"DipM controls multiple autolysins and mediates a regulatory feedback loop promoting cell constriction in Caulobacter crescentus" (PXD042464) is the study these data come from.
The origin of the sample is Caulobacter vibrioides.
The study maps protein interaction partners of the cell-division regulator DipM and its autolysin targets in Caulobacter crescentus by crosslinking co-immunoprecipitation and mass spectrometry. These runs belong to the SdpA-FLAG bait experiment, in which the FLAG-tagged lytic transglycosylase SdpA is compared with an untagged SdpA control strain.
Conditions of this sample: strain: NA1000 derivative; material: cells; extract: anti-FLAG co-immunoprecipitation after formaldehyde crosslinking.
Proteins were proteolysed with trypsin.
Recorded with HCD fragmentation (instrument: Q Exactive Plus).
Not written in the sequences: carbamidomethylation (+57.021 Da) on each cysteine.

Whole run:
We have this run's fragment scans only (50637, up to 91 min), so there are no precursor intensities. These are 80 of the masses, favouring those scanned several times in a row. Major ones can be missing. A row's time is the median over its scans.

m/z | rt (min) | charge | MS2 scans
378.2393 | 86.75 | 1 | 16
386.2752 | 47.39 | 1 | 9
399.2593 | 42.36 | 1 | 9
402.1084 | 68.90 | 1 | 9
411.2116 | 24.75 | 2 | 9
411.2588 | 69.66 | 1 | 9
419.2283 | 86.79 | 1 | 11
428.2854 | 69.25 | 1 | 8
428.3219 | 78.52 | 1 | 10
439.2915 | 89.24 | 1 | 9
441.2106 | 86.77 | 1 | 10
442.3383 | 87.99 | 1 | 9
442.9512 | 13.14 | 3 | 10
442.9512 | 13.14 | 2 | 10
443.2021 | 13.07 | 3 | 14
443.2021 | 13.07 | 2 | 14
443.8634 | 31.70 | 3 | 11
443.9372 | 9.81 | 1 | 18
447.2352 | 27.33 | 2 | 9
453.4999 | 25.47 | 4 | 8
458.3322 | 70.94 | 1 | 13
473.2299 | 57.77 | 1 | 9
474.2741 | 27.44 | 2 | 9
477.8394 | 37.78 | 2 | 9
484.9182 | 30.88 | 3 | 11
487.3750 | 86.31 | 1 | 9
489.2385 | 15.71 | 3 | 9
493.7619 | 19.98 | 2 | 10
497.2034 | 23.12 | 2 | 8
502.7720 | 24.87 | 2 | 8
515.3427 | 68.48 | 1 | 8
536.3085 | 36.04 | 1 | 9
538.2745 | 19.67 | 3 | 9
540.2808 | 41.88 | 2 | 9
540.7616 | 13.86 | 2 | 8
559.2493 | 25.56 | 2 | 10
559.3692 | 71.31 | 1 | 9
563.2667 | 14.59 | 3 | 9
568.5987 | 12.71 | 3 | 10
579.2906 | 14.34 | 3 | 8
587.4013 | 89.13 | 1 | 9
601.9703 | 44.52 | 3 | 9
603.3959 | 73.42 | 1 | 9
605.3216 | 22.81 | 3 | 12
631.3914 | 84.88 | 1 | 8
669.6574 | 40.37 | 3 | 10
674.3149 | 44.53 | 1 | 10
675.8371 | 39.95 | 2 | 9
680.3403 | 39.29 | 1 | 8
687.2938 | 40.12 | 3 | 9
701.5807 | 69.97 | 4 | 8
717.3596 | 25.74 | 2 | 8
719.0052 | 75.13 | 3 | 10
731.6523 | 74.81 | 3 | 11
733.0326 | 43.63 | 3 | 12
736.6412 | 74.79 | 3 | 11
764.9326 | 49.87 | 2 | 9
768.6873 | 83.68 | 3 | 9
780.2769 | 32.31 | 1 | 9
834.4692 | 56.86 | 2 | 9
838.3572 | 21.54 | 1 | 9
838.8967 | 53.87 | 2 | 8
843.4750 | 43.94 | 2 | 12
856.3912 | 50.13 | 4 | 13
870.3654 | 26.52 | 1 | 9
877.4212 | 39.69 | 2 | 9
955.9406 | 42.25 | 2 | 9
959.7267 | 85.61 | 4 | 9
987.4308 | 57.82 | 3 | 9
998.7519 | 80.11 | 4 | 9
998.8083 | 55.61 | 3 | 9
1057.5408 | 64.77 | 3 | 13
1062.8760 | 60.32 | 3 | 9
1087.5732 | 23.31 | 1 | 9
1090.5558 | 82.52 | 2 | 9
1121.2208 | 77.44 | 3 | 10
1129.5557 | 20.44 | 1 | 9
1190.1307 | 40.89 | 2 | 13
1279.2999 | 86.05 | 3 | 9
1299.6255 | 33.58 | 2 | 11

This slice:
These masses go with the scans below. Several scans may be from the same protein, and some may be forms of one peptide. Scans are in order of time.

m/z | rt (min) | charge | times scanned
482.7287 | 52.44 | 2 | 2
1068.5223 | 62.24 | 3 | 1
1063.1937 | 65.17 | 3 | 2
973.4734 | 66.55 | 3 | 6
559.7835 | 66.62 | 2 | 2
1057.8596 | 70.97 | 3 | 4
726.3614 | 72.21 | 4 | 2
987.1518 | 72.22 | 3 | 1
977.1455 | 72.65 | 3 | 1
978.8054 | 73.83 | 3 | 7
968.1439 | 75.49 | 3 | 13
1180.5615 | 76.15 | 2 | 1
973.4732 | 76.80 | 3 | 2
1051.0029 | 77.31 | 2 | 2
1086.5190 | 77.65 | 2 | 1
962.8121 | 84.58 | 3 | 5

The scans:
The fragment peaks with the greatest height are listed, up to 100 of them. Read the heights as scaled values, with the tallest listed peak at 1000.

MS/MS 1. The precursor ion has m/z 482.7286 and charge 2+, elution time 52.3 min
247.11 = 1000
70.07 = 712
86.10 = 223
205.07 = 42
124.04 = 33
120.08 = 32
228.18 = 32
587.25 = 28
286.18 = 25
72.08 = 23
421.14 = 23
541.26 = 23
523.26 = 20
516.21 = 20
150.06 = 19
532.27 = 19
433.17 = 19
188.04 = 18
ID: GM(+15.99)DTLALPM 99%
Peak assignments:
- y1 +M, 150.06
- y2 +P, 247.11
- b2 +GM(+15.99), 205.07
- b4 +DT, 421.14
- b5-H2O, 516.21
- b6-CH4SO, 541.26
- b6-H2O, 587.25
- int TLA, 286.18
- imm P, 70.07
- imm L/I, 86.10

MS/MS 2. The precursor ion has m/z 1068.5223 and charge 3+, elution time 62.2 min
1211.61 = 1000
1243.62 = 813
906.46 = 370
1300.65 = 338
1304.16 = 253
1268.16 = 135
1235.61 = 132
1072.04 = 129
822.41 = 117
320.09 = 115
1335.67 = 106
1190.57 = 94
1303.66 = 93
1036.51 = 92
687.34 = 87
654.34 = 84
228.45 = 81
ID: GM(+15.99)DTLALPM(+15.99)VANFPAPPTEEASTAIWRER 60%
Peak assignments:
- y18^2, 1036.51
- y19^2 +A, 1072.04
- y22^2 +PM(+15.99)V, 1243.62
- y24^2 +AL, 1335.67
- b3 +GM(+15.99)D, 320.09
- y22-CH4SO^2, 1211.61
- b7-CH4SO, 654.34

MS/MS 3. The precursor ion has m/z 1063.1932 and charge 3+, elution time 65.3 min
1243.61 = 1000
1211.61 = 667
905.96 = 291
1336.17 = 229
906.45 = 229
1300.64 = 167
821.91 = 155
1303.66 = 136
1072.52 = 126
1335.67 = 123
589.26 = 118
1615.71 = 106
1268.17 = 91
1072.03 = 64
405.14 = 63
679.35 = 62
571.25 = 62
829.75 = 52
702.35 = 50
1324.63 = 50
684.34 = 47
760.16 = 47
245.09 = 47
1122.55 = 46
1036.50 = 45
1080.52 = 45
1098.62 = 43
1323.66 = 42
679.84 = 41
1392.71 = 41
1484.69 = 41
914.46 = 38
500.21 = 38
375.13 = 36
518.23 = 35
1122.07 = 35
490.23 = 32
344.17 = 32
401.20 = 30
ID: GMDTLALPM(+15.99)VANFPAPPTEEASTAIWRER 90%
Peak assignments:
- y14^2, 821.91
- y16^2 +PA, 905.96
- y18^2 +NF, 1036.50
- y19^2 +A, 1072.03
- y22^2 +PM(+15.99)V, 1243.61
- y24^2 +AL, 1335.67
- b4, 405.14
- b5 +L, 518.23
- b6 +A, 589.26
- b7 +L, 702.35
- y22-CH4SO^2, 1211.61
- b5-H2O, 500.21
- b6-H2O, 571.25
- b7-H2O, 684.34
- a5, 490.23
- int PM(+15.99), 245.09
- int PM(+15.99)V, 344.17
- int DTLA, 401.20
- y24^2 iso1, 1336.17

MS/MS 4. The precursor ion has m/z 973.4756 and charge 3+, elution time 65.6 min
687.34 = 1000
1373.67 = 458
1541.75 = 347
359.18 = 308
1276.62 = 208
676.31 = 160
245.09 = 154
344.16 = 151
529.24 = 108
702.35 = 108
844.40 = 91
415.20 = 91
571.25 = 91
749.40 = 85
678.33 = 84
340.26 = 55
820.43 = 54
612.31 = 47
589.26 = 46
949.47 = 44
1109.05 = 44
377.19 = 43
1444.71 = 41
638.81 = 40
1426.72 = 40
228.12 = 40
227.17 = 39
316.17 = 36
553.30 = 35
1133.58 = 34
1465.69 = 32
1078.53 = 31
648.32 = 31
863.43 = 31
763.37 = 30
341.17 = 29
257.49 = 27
ID: GMDTLALPM(+15.99)VANFPAPPTEEASTAIW(+15.99)R 35%
Peak assignments:
- y2 +W(+15.99)R, 377.19
- y6, 749.40
- y7 +A, 820.43
- y8 +E, 949.47
- y9 +E, 1078.53
- y11 +PT, 1276.62
- y11^2, 638.81
- y12 +P, 1373.67
- y12^2, 687.34
- y13 +A, 1444.71
- y14 +P, 1541.75
- y20^2, 1109.05
- b6, 589.26
- b7 +L, 702.35
- y2-H2O, 359.18
- y12-H2O^2, 678.33
- b6-H2O, 571.25
- int PM(+15.99), 245.09
- int IW(+15.99), 316.17
- int PM(+15.99)V, 344.16
- int PM(+15.99)VA, 415.20
- int PM(+15.99)VAN, 529.24
- int PM(+15.99)VANF, 676.31

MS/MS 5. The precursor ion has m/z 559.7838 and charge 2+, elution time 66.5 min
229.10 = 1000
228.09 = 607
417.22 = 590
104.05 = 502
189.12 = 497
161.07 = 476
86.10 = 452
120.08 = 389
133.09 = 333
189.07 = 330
ID: GMDTLALPMVA 75%
Peak assignments:
- y2 +VA, 189.12
- y4 +PM, 417.22
- b2 +GM, 189.07
- a2, 161.07
- int PM, 229.10
- imm L/I, 86.10
- imm M, 104.05

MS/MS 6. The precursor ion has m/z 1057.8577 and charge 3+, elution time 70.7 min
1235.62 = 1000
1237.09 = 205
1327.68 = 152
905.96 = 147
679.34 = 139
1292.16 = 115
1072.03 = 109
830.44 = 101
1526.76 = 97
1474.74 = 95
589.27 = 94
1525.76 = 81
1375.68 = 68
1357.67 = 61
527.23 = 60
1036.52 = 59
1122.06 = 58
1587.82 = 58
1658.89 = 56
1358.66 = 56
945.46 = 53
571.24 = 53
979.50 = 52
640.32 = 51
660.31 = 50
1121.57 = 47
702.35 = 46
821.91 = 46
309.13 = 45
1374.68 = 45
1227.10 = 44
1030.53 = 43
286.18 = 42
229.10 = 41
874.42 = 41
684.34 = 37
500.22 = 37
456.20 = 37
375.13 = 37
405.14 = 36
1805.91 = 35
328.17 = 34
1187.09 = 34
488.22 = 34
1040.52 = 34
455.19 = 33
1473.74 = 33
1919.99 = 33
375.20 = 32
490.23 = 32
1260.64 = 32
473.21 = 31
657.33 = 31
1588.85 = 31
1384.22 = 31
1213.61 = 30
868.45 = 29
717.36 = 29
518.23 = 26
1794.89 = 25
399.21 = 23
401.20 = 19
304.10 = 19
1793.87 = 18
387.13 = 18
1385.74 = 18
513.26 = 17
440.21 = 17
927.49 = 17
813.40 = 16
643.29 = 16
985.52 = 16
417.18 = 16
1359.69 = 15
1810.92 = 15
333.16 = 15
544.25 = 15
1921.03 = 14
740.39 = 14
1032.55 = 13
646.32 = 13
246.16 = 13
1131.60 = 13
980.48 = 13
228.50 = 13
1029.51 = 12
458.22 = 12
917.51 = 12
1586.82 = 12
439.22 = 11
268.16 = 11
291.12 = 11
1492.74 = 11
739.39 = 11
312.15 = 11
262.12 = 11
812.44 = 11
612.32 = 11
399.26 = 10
Compared with scan 3, the neutral mass is about 16.01 Da lighter. Recurring here: scan 3's b4, b5, b6, b7, y14^2, y16^2, y18^2 and y19^2. Moved by the same mass, divided by the ion's charge: scan 3's y22^2 to 1235.62, y24^2 to 1327.68.
ID: GMDTLALPMVANFPAPPTEEASTAIWRER 90%
Peak assignments:
- y14^2, 821.91
- y16 +PA, 1810.92
- y16^2, 905.96
- y17^2 +F, 979.50
- y18^2 +N, 1036.52
- y19^2 +A, 1072.03
- y20^2 +V, 1121.57
- y21^2 +M, 1187.09
- y22^2 +P, 1235.62
- y23^2 +L, 1292.16
- y24^2 +A, 1327.68
- y25^2 +L, 1384.22
- b3 +GMD, 304.10
- b4 +T, 405.14
- b5 +L, 518.23
- b6 +A, 589.27
- b7 +L, 702.35
- b10 +PMV, 1029.51
- y6-H2O, 812.44
- y14-NH3^2, 813.40
- y16-NH3, 1793.87
- y22-NH3^2, 1227.10
- y25-NH3^2, 1375.68
- b4-H2O, 387.13
- b5-H2O, 500.22
- b7-H2O, 684.34
- int PM, 229.10
- int NF, 262.12
- int TLA-H2O, 268.16
- int TLA, 286.18
- int PMV, 328.17
- int ANF, 333.16
- int PMVA, 399.21
- int DTLA, 401.20
- y16-NH3 iso1, 1794.89
Probably co-isolated: GHNFAIVDEVDSILIDEAR, 2+, precursor 1057.03. Ions: y2 246.16, b3 309.13, b4 456.20, y4 490.23, b5 527.23, b6 640.32, b7 739.39, y12 1374.68, y13 1473.74, y14 1586.82

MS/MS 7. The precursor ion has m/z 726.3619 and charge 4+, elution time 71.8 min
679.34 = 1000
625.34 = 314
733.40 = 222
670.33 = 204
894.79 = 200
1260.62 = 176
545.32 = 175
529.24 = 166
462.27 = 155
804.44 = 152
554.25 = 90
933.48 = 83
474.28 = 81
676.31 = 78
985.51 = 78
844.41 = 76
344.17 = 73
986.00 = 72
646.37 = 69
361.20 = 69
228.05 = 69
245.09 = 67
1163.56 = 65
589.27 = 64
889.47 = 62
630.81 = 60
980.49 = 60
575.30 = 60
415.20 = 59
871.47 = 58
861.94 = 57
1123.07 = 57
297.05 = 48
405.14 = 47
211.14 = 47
Relative to scan 3, the neutral mass is about 285.14 Da lighter. Shared peaks include that scan's b4 and b6. Moved by the same mass, divided by the ion's charge: that scan's y14^2 to 679.34 (y12^2 here).
ID: GMDTLALPM(+15.99)VANFPAPPTEEASTAIWR 90%
Peak assignments:
- y2 +WR, 361.20
- y3 +I, 474.28
- y4 +A, 545.32
- y5 +T, 646.37
- y6 +S, 733.40
- y7 +A, 804.44
- y8 +E, 933.48
- y10 +TE, 1163.56
- y11 +P, 1260.62
- y11^2, 630.81
- y12^2 +P, 679.34
- b4, 405.14
- b6 +LA, 589.27
- y2-NH3, 344.17
- y12-H2O^2, 670.33
- int LP, 211.14
- int PM(+15.99), 245.09
- int PM(+15.99)VA, 415.20
- int PM(+15.99)VAN, 529.24
- int PPTEE, 554.25
- int PM(+15.99)VANF, 676.31

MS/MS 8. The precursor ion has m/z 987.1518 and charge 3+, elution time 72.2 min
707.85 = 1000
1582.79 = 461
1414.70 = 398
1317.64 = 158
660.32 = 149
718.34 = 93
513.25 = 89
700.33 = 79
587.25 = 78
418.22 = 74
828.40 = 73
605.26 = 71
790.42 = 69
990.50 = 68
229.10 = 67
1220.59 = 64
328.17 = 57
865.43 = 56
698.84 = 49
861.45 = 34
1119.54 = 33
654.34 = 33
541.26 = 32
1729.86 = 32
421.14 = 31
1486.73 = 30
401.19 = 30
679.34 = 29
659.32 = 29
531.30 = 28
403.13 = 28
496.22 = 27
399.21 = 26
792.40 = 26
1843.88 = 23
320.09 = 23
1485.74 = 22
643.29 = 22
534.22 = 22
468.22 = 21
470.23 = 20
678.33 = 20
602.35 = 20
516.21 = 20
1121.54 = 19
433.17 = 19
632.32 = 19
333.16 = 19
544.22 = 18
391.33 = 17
ID: none found

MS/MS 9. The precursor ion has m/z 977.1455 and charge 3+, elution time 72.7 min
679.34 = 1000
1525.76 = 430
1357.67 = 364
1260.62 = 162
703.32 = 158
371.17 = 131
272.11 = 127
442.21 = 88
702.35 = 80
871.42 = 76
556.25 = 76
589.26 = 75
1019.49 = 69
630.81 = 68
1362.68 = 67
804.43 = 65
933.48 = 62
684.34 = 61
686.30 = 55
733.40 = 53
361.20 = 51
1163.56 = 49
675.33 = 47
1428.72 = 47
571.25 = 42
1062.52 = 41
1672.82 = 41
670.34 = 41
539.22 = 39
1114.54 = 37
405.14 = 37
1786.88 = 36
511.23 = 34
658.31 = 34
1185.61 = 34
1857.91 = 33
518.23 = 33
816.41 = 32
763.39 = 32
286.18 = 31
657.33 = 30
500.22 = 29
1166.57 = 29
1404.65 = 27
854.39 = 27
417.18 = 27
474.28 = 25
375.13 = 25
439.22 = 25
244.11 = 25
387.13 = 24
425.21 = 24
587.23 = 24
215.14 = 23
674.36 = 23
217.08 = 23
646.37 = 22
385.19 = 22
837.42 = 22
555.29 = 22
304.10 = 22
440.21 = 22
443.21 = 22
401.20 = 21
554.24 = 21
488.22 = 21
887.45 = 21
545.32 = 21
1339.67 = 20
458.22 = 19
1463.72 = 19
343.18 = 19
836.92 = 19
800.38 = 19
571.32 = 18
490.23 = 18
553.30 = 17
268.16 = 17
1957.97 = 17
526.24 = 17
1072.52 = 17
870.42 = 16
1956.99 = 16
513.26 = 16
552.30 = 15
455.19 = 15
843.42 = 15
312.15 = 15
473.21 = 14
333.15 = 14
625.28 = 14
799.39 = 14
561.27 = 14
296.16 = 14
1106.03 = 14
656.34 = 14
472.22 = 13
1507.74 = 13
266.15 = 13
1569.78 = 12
ID: unknown

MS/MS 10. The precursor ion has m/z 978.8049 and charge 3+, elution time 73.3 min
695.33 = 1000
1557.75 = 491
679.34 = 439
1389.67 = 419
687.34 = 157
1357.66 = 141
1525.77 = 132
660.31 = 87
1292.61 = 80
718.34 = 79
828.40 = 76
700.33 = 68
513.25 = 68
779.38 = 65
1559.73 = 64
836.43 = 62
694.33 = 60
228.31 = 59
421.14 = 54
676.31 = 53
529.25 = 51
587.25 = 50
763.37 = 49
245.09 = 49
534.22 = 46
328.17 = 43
ID: GM(+15.99)DTLALPMVANFPAPPTEEASTAIW(+31.99)R 35%
Peak assignments:
- y7, 836.43
- y11, 1292.61
- y12 +P, 1389.67
- y12^2, 695.33
- y14 +PA, 1557.75
- y14^2, 779.38
- b4, 421.14
- b5 +L, 534.22
- b7 +AL, 718.34
- b6-H2O, 587.25
- b7-H2O, 700.33
- int PMV, 328.17
- int PMVAN, 513.25

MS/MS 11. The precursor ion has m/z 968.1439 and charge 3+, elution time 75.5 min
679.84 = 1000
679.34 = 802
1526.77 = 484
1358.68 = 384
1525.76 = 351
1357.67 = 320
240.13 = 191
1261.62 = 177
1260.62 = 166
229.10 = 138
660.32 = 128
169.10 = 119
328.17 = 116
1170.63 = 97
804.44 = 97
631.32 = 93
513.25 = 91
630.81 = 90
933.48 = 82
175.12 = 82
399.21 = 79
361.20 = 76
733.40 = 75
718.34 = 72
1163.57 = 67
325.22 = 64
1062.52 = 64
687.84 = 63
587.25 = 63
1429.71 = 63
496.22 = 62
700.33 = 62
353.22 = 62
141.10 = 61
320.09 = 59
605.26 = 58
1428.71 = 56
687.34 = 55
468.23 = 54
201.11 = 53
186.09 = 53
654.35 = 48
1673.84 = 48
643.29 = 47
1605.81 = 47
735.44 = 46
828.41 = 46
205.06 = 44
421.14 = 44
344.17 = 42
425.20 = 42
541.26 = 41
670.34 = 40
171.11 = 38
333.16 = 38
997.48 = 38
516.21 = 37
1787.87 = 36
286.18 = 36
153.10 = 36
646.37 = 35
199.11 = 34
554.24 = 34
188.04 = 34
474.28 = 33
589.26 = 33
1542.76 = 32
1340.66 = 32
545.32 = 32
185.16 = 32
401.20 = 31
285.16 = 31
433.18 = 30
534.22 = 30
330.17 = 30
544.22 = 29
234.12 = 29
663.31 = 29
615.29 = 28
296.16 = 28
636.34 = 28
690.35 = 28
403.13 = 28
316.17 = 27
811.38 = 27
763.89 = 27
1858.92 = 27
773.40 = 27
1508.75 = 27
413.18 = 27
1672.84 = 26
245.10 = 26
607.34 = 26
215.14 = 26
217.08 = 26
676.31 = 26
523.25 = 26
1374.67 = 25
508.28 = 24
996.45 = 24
The same neutral mass as scan 7, in a different charge state, but 4 min later. A modification may sit on another residue here, which would move the fragments between the two sites. Shared peaks include that scan's y5, y6, y7, y8, y10, y11, y11^2 and y12^2.
ID: GM(+15.99)DTLALPMVANFPAPPTEEASTAIWR 99%
Peak assignments:
- y1 +R, 175.12
- y2 +W, 361.20
- y3 +I, 474.28
- y4 +A, 545.32
- y5 +T, 646.37
- y6 +S, 733.40
- y7 +A, 804.44
- y8 +E, 933.48
- y9 +E, 1062.52
- y10 +T, 1163.57
- y11 +P, 1260.62
- y11^2, 630.81
- y12 +P, 1357.67
- y12^2, 679.34
- y13 +A, 1428.71
- y14 +P, 1525.76
- y15 +F, 1672.84
- b2 +GM(+15.99), 205.06
- b3 +D, 320.09
- b4 +T, 421.14
- b5 +L, 534.22
- b6 +A, 605.26
- b7 +L, 718.34
- y2-NH3, 344.17
- y9-NH3^2, 523.25
- y12-NH3, 1340.66
- y12-H2O^2, 670.34
- y14-NH3, 1508.75
- y15-NH3^2, 828.41
- b4-H2O, 403.13
- b5-H2O, 516.21
- b6-CH4SO, 541.26
- b6-H2O, 587.25
- b7-CH4SO, 654.35
- b7-H2O, 700.33
- a7, 690.35
- int VAN, 285.16
- int TLA, 286.18
- int PPT, 296.16
- int FPA, 316.17
- int PMV, 328.17
- int DTL, 330.17
- int ANF, 333.16
- int PMVA, 399.21
- int DTLA, 401.20
- int PPTE, 425.20
- int PMVAN, 513.25
- int PMVANF, 660.32
- y11^2 iso1, 631.32
- y12^2 iso1, 679.84
- y11 iso1, 1261.62
- y12 iso1, 1358.68
- y13 iso1, 1429.71
- y14 iso1, 1526.77
- y15 iso1, 1673.84

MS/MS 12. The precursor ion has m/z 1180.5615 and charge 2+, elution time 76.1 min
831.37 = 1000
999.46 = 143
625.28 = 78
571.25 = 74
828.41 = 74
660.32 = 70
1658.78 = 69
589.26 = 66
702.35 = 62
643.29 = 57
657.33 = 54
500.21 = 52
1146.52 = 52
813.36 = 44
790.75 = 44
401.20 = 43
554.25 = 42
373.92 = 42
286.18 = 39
Against scan 6, the neutral mass is about 811.44 Da lighter. Shared peaks include that scan's b6 and b7. Shifted by that mass: scan 6's y16 to 999.46 (y10 here).
ID: GMDTLALPMVANFPAPPTEEAST 60%
Peak assignments:
- y8, 831.37
- y10 +PA, 999.46
- y11 +F, 1146.52
- y16, 1658.78
- b6, 589.26
- b7 +L, 702.35
- y8-H2O, 813.36
- b5-H2O, 500.21
- b6-H2O, 571.25
- int TLA, 286.18
- int DTLA, 401.20
- int PPTEE, 554.25
- int PPTEEA, 625.28
- int PMVANF, 660.32

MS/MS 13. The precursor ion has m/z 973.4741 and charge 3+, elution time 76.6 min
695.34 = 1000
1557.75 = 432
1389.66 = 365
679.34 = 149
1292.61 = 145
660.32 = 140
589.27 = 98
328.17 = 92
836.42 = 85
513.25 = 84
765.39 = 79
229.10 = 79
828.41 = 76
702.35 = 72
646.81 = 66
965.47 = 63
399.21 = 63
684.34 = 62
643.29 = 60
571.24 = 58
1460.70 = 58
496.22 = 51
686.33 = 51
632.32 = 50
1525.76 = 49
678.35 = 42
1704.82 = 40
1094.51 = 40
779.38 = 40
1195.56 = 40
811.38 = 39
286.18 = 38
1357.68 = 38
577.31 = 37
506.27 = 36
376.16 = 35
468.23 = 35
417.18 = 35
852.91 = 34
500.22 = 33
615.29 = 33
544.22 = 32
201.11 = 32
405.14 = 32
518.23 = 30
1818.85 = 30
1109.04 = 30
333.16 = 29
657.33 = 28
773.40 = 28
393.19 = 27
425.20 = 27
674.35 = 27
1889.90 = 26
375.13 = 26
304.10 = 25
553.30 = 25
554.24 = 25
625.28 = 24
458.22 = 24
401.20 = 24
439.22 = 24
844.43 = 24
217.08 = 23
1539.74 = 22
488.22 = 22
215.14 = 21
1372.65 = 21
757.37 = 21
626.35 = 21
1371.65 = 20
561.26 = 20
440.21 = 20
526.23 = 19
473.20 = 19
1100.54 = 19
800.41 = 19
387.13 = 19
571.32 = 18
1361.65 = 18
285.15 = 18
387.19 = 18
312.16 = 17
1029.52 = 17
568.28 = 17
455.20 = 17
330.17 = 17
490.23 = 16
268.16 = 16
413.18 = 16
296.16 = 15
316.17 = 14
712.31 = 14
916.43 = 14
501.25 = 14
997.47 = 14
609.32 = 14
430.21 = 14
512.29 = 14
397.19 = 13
Against scan 6, the neutral mass is about 253.15 Da lighter. Recurring here: scan 6's b3, b4, b5, b6, b7 and b10. Moved by the same mass, divided by the ion's charge: scan 6's y14^2 to 695.34 (y12^2 here), y16 to 1557.75 (y14 here), y16^2 to 779.38 (y14^2 here), y17^2 to 852.91 (y15^2 here), y22^2 to 1109.04 (y20^2 here).
ID: GMDTLALPMVANFPAPPTEEASTAIW(+31.99)R 85%
Peak assignments:
- y2 +W(+31.99)R, 393.19
- y3 +I, 506.27
- y4 +A, 577.31
- y5 +T, 678.35
- y6 +S, 765.39
- y7 +A, 836.42
- y8 +E, 965.47
- y9 +E, 1094.51
- y10 +T, 1195.56
- y11 +P, 1292.61
- y11^2, 646.81
- y12 +P, 1389.66
- y12^2, 695.34
- y13 +A, 1460.70
- y14 +P, 1557.75
- y14^2, 779.38
- y15 +F, 1704.82
- y15^2, 852.91
- y16 +N, 1818.85
- y17 +A, 1889.90
- y20^2 +PMV, 1109.04
- b3 +GMD, 304.10
- b4 +T, 405.14
- b5 +L, 518.23
- b6 +A, 589.27
- b7 +L, 702.35
- b10 +PMV, 1029.52
- b13 +ANF, 1361.65
- y2-NH3, 376.16
- y12-H2O, 1371.65
- y12-H2O^2, 686.33
- y14-H2O, 1539.74
- b4-H2O, 387.13
- b5-H2O, 500.22
- b7-H2O, 684.34
- a5, 490.23
- a7, 674.35
- int PM-CO, 201.11
- int TL, 215.14
- int DT, 217.08
- int PM, 229.10
- int TLA-H2O, 268.16
- int VAN, 285.15
- int TLA, 286.18
- int PPT, 296.16
- int DTL-H2O, 312.16
- int FPA, 316.17
- int PMV, 328.17
- int DTL, 330.17
- int ANF, 333.16
- int PMVA, 399.21
- int DTLA, 401.20
- int PPTE, 425.20
- int ANFP, 430.21
- int PMVAN, 513.25
- int PPTEEA, 625.28
- int PMVANF, 660.32
- y12-H2O iso1, 1372.65

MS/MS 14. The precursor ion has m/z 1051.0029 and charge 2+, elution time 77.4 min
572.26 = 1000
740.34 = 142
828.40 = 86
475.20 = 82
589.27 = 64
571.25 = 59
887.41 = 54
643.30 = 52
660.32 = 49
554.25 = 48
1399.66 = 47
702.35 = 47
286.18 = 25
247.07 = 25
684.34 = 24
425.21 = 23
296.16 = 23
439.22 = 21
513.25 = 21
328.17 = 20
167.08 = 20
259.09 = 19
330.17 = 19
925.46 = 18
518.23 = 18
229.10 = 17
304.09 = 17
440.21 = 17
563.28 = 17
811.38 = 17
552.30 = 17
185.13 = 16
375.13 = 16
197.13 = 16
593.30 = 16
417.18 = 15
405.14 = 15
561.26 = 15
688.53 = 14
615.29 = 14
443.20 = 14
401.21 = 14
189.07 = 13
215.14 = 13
Relative to scan 6, this peptide measures about 1070.56 Da lighter. The peaks in common include that scan's b3, b4, b5, b6 and b7.
ID: GMDTLALPMVANFPAPPTEE 99%
Peak assignments:
- y4, 475.20
- y5 +P, 572.26
- y6 +A, 643.30
- y7 +P, 740.34
- y8 +F, 887.41
- y13, 1399.66
- b2 +GM, 189.07
- b3 +D, 304.09
- b4 +T, 405.14
- b5 +L, 518.23
- b6 +A, 589.27
- b7 +L, 702.35
- y2-H2O, 259.09
- y5-H2O, 554.25
- b6-H2O, 571.25
- b7-H2O, 684.34
- int LA, 185.13
- int TL-H2O, 197.13
- int TL, 215.14
- int PM, 229.10
- int MD, 247.07
- int TLA, 286.18
- int PPT, 296.16
- int PMV, 328.17
- int DTL, 330.17
- int PPTE, 425.21
- int PAPPTE, 593.30
- int PMVANF, 660.32

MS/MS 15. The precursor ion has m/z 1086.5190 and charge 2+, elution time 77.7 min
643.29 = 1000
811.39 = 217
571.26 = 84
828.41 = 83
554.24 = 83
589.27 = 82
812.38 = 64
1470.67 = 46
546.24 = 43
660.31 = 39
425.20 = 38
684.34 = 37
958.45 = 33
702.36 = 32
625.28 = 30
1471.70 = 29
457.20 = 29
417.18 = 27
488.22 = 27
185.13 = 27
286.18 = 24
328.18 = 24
Compared with scan 14, the neutral mass is about 71.03 Da heavier. The peaks in common include scan 14's b6 and b7. Shifted by that mass: that scan's y4 to 546.24 (y5 here), y5 to 643.29 (y6 here), y7 to 811.39 (y8 here), y8 to 958.45 (y9 here), y13 to 1470.67 (y14 here).
ID: GMDTLALPMVANFPAPPTEEA 90%
Peak assignments:
- y5, 546.24
- y6 +P, 643.29
- y8 +PA, 811.39
- y9 +F, 958.45
- y14, 1470.67
- b6, 589.27
- b7 +L, 702.36
- y6-H2O, 625.28
- b6-H2O, 571.26
- b7-H2O, 684.34
- int LA, 185.13
- int TLA, 286.18
- int PPTE, 425.20
- int PPTEE, 554.24
- int PMVANF, 660.31

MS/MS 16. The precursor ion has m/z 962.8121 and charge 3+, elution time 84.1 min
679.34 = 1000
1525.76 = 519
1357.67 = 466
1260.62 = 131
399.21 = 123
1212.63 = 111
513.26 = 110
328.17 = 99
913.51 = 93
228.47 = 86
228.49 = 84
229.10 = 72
Compared with scan 11, this peptide measures about 16.00 Da lighter. Shared peaks include that scan's y11, y12, y12^2 and y14.
ID: GMDTLALPMVANFPAPPTEEASTAIWR 60%
Peak assignments:
- y11, 1260.62
- y12 +P, 1357.67
- y12^2, 679.34
- y14 +PA, 1525.76
- int PM, 229.10
- int PMV, 328.17
- int PMVA, 399.21

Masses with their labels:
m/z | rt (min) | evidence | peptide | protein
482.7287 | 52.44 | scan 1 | GM(+15.99)DTLALPM | sdpA
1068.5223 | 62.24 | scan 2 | GM(+15.99)DTLALPM(+15.99)VANFPAPPTEEASTAIWRER (uncertain) | sdpA, if the peptide is right
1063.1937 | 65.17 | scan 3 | GMDTLALPM(+15.99)VANFPAPPTEEASTAIWRER | sdpA
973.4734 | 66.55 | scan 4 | GMDTLALPM(+15.99)VANFPAPPTEEASTAIW(+15.99)R (only a guess) | sdpA, if the peptide is right
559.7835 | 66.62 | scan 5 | GMDTLALPMVA (uncertain) | sdpA, if the peptide is right
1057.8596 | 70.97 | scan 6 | GMDTLALPMVANFPAPPTEEASTAIWRER | sdpA
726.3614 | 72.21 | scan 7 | GMDTLALPM(+15.99)VANFPAPPTEEASTAIWR | sdpA
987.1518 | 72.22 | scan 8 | no label | -
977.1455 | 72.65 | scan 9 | no label | -
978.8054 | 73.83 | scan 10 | GM(+15.99)DTLALPMVANFPAPPTEEASTAIW(+31.99)R (only a guess) | sdpA, if the peptide is right
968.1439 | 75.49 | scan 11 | GM(+15.99)DTLALPMVANFPAPPTEEASTAIWR | sdpA
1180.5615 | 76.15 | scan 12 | GMDTLALPMVANFPAPPTEEAST (uncertain) | sdpA, if the peptide is right
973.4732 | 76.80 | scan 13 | GMDTLALPMVANFPAPPTEEASTAIW(+31.99)R | sdpA
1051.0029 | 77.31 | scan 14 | GMDTLALPMVANFPAPPTEE | sdpA
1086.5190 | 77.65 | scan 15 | GMDTLALPMVANFPAPPTEEA | sdpA
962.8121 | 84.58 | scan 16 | GMDTLALPMVANFPAPPTEEASTAIWR (uncertain) | sdpA, if the peptide is right

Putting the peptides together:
- Scans 1, 3, 6, 7, 11, 13, 14 and 15: 5 peptides of Soluble lytic murein transglycosylase SdpA (sdpA, A0A0H3C7P1). These scans cover residues 279-307 of its 699 residues. Scans 2, 4, 5, 10, 12 and 16 may belong here too.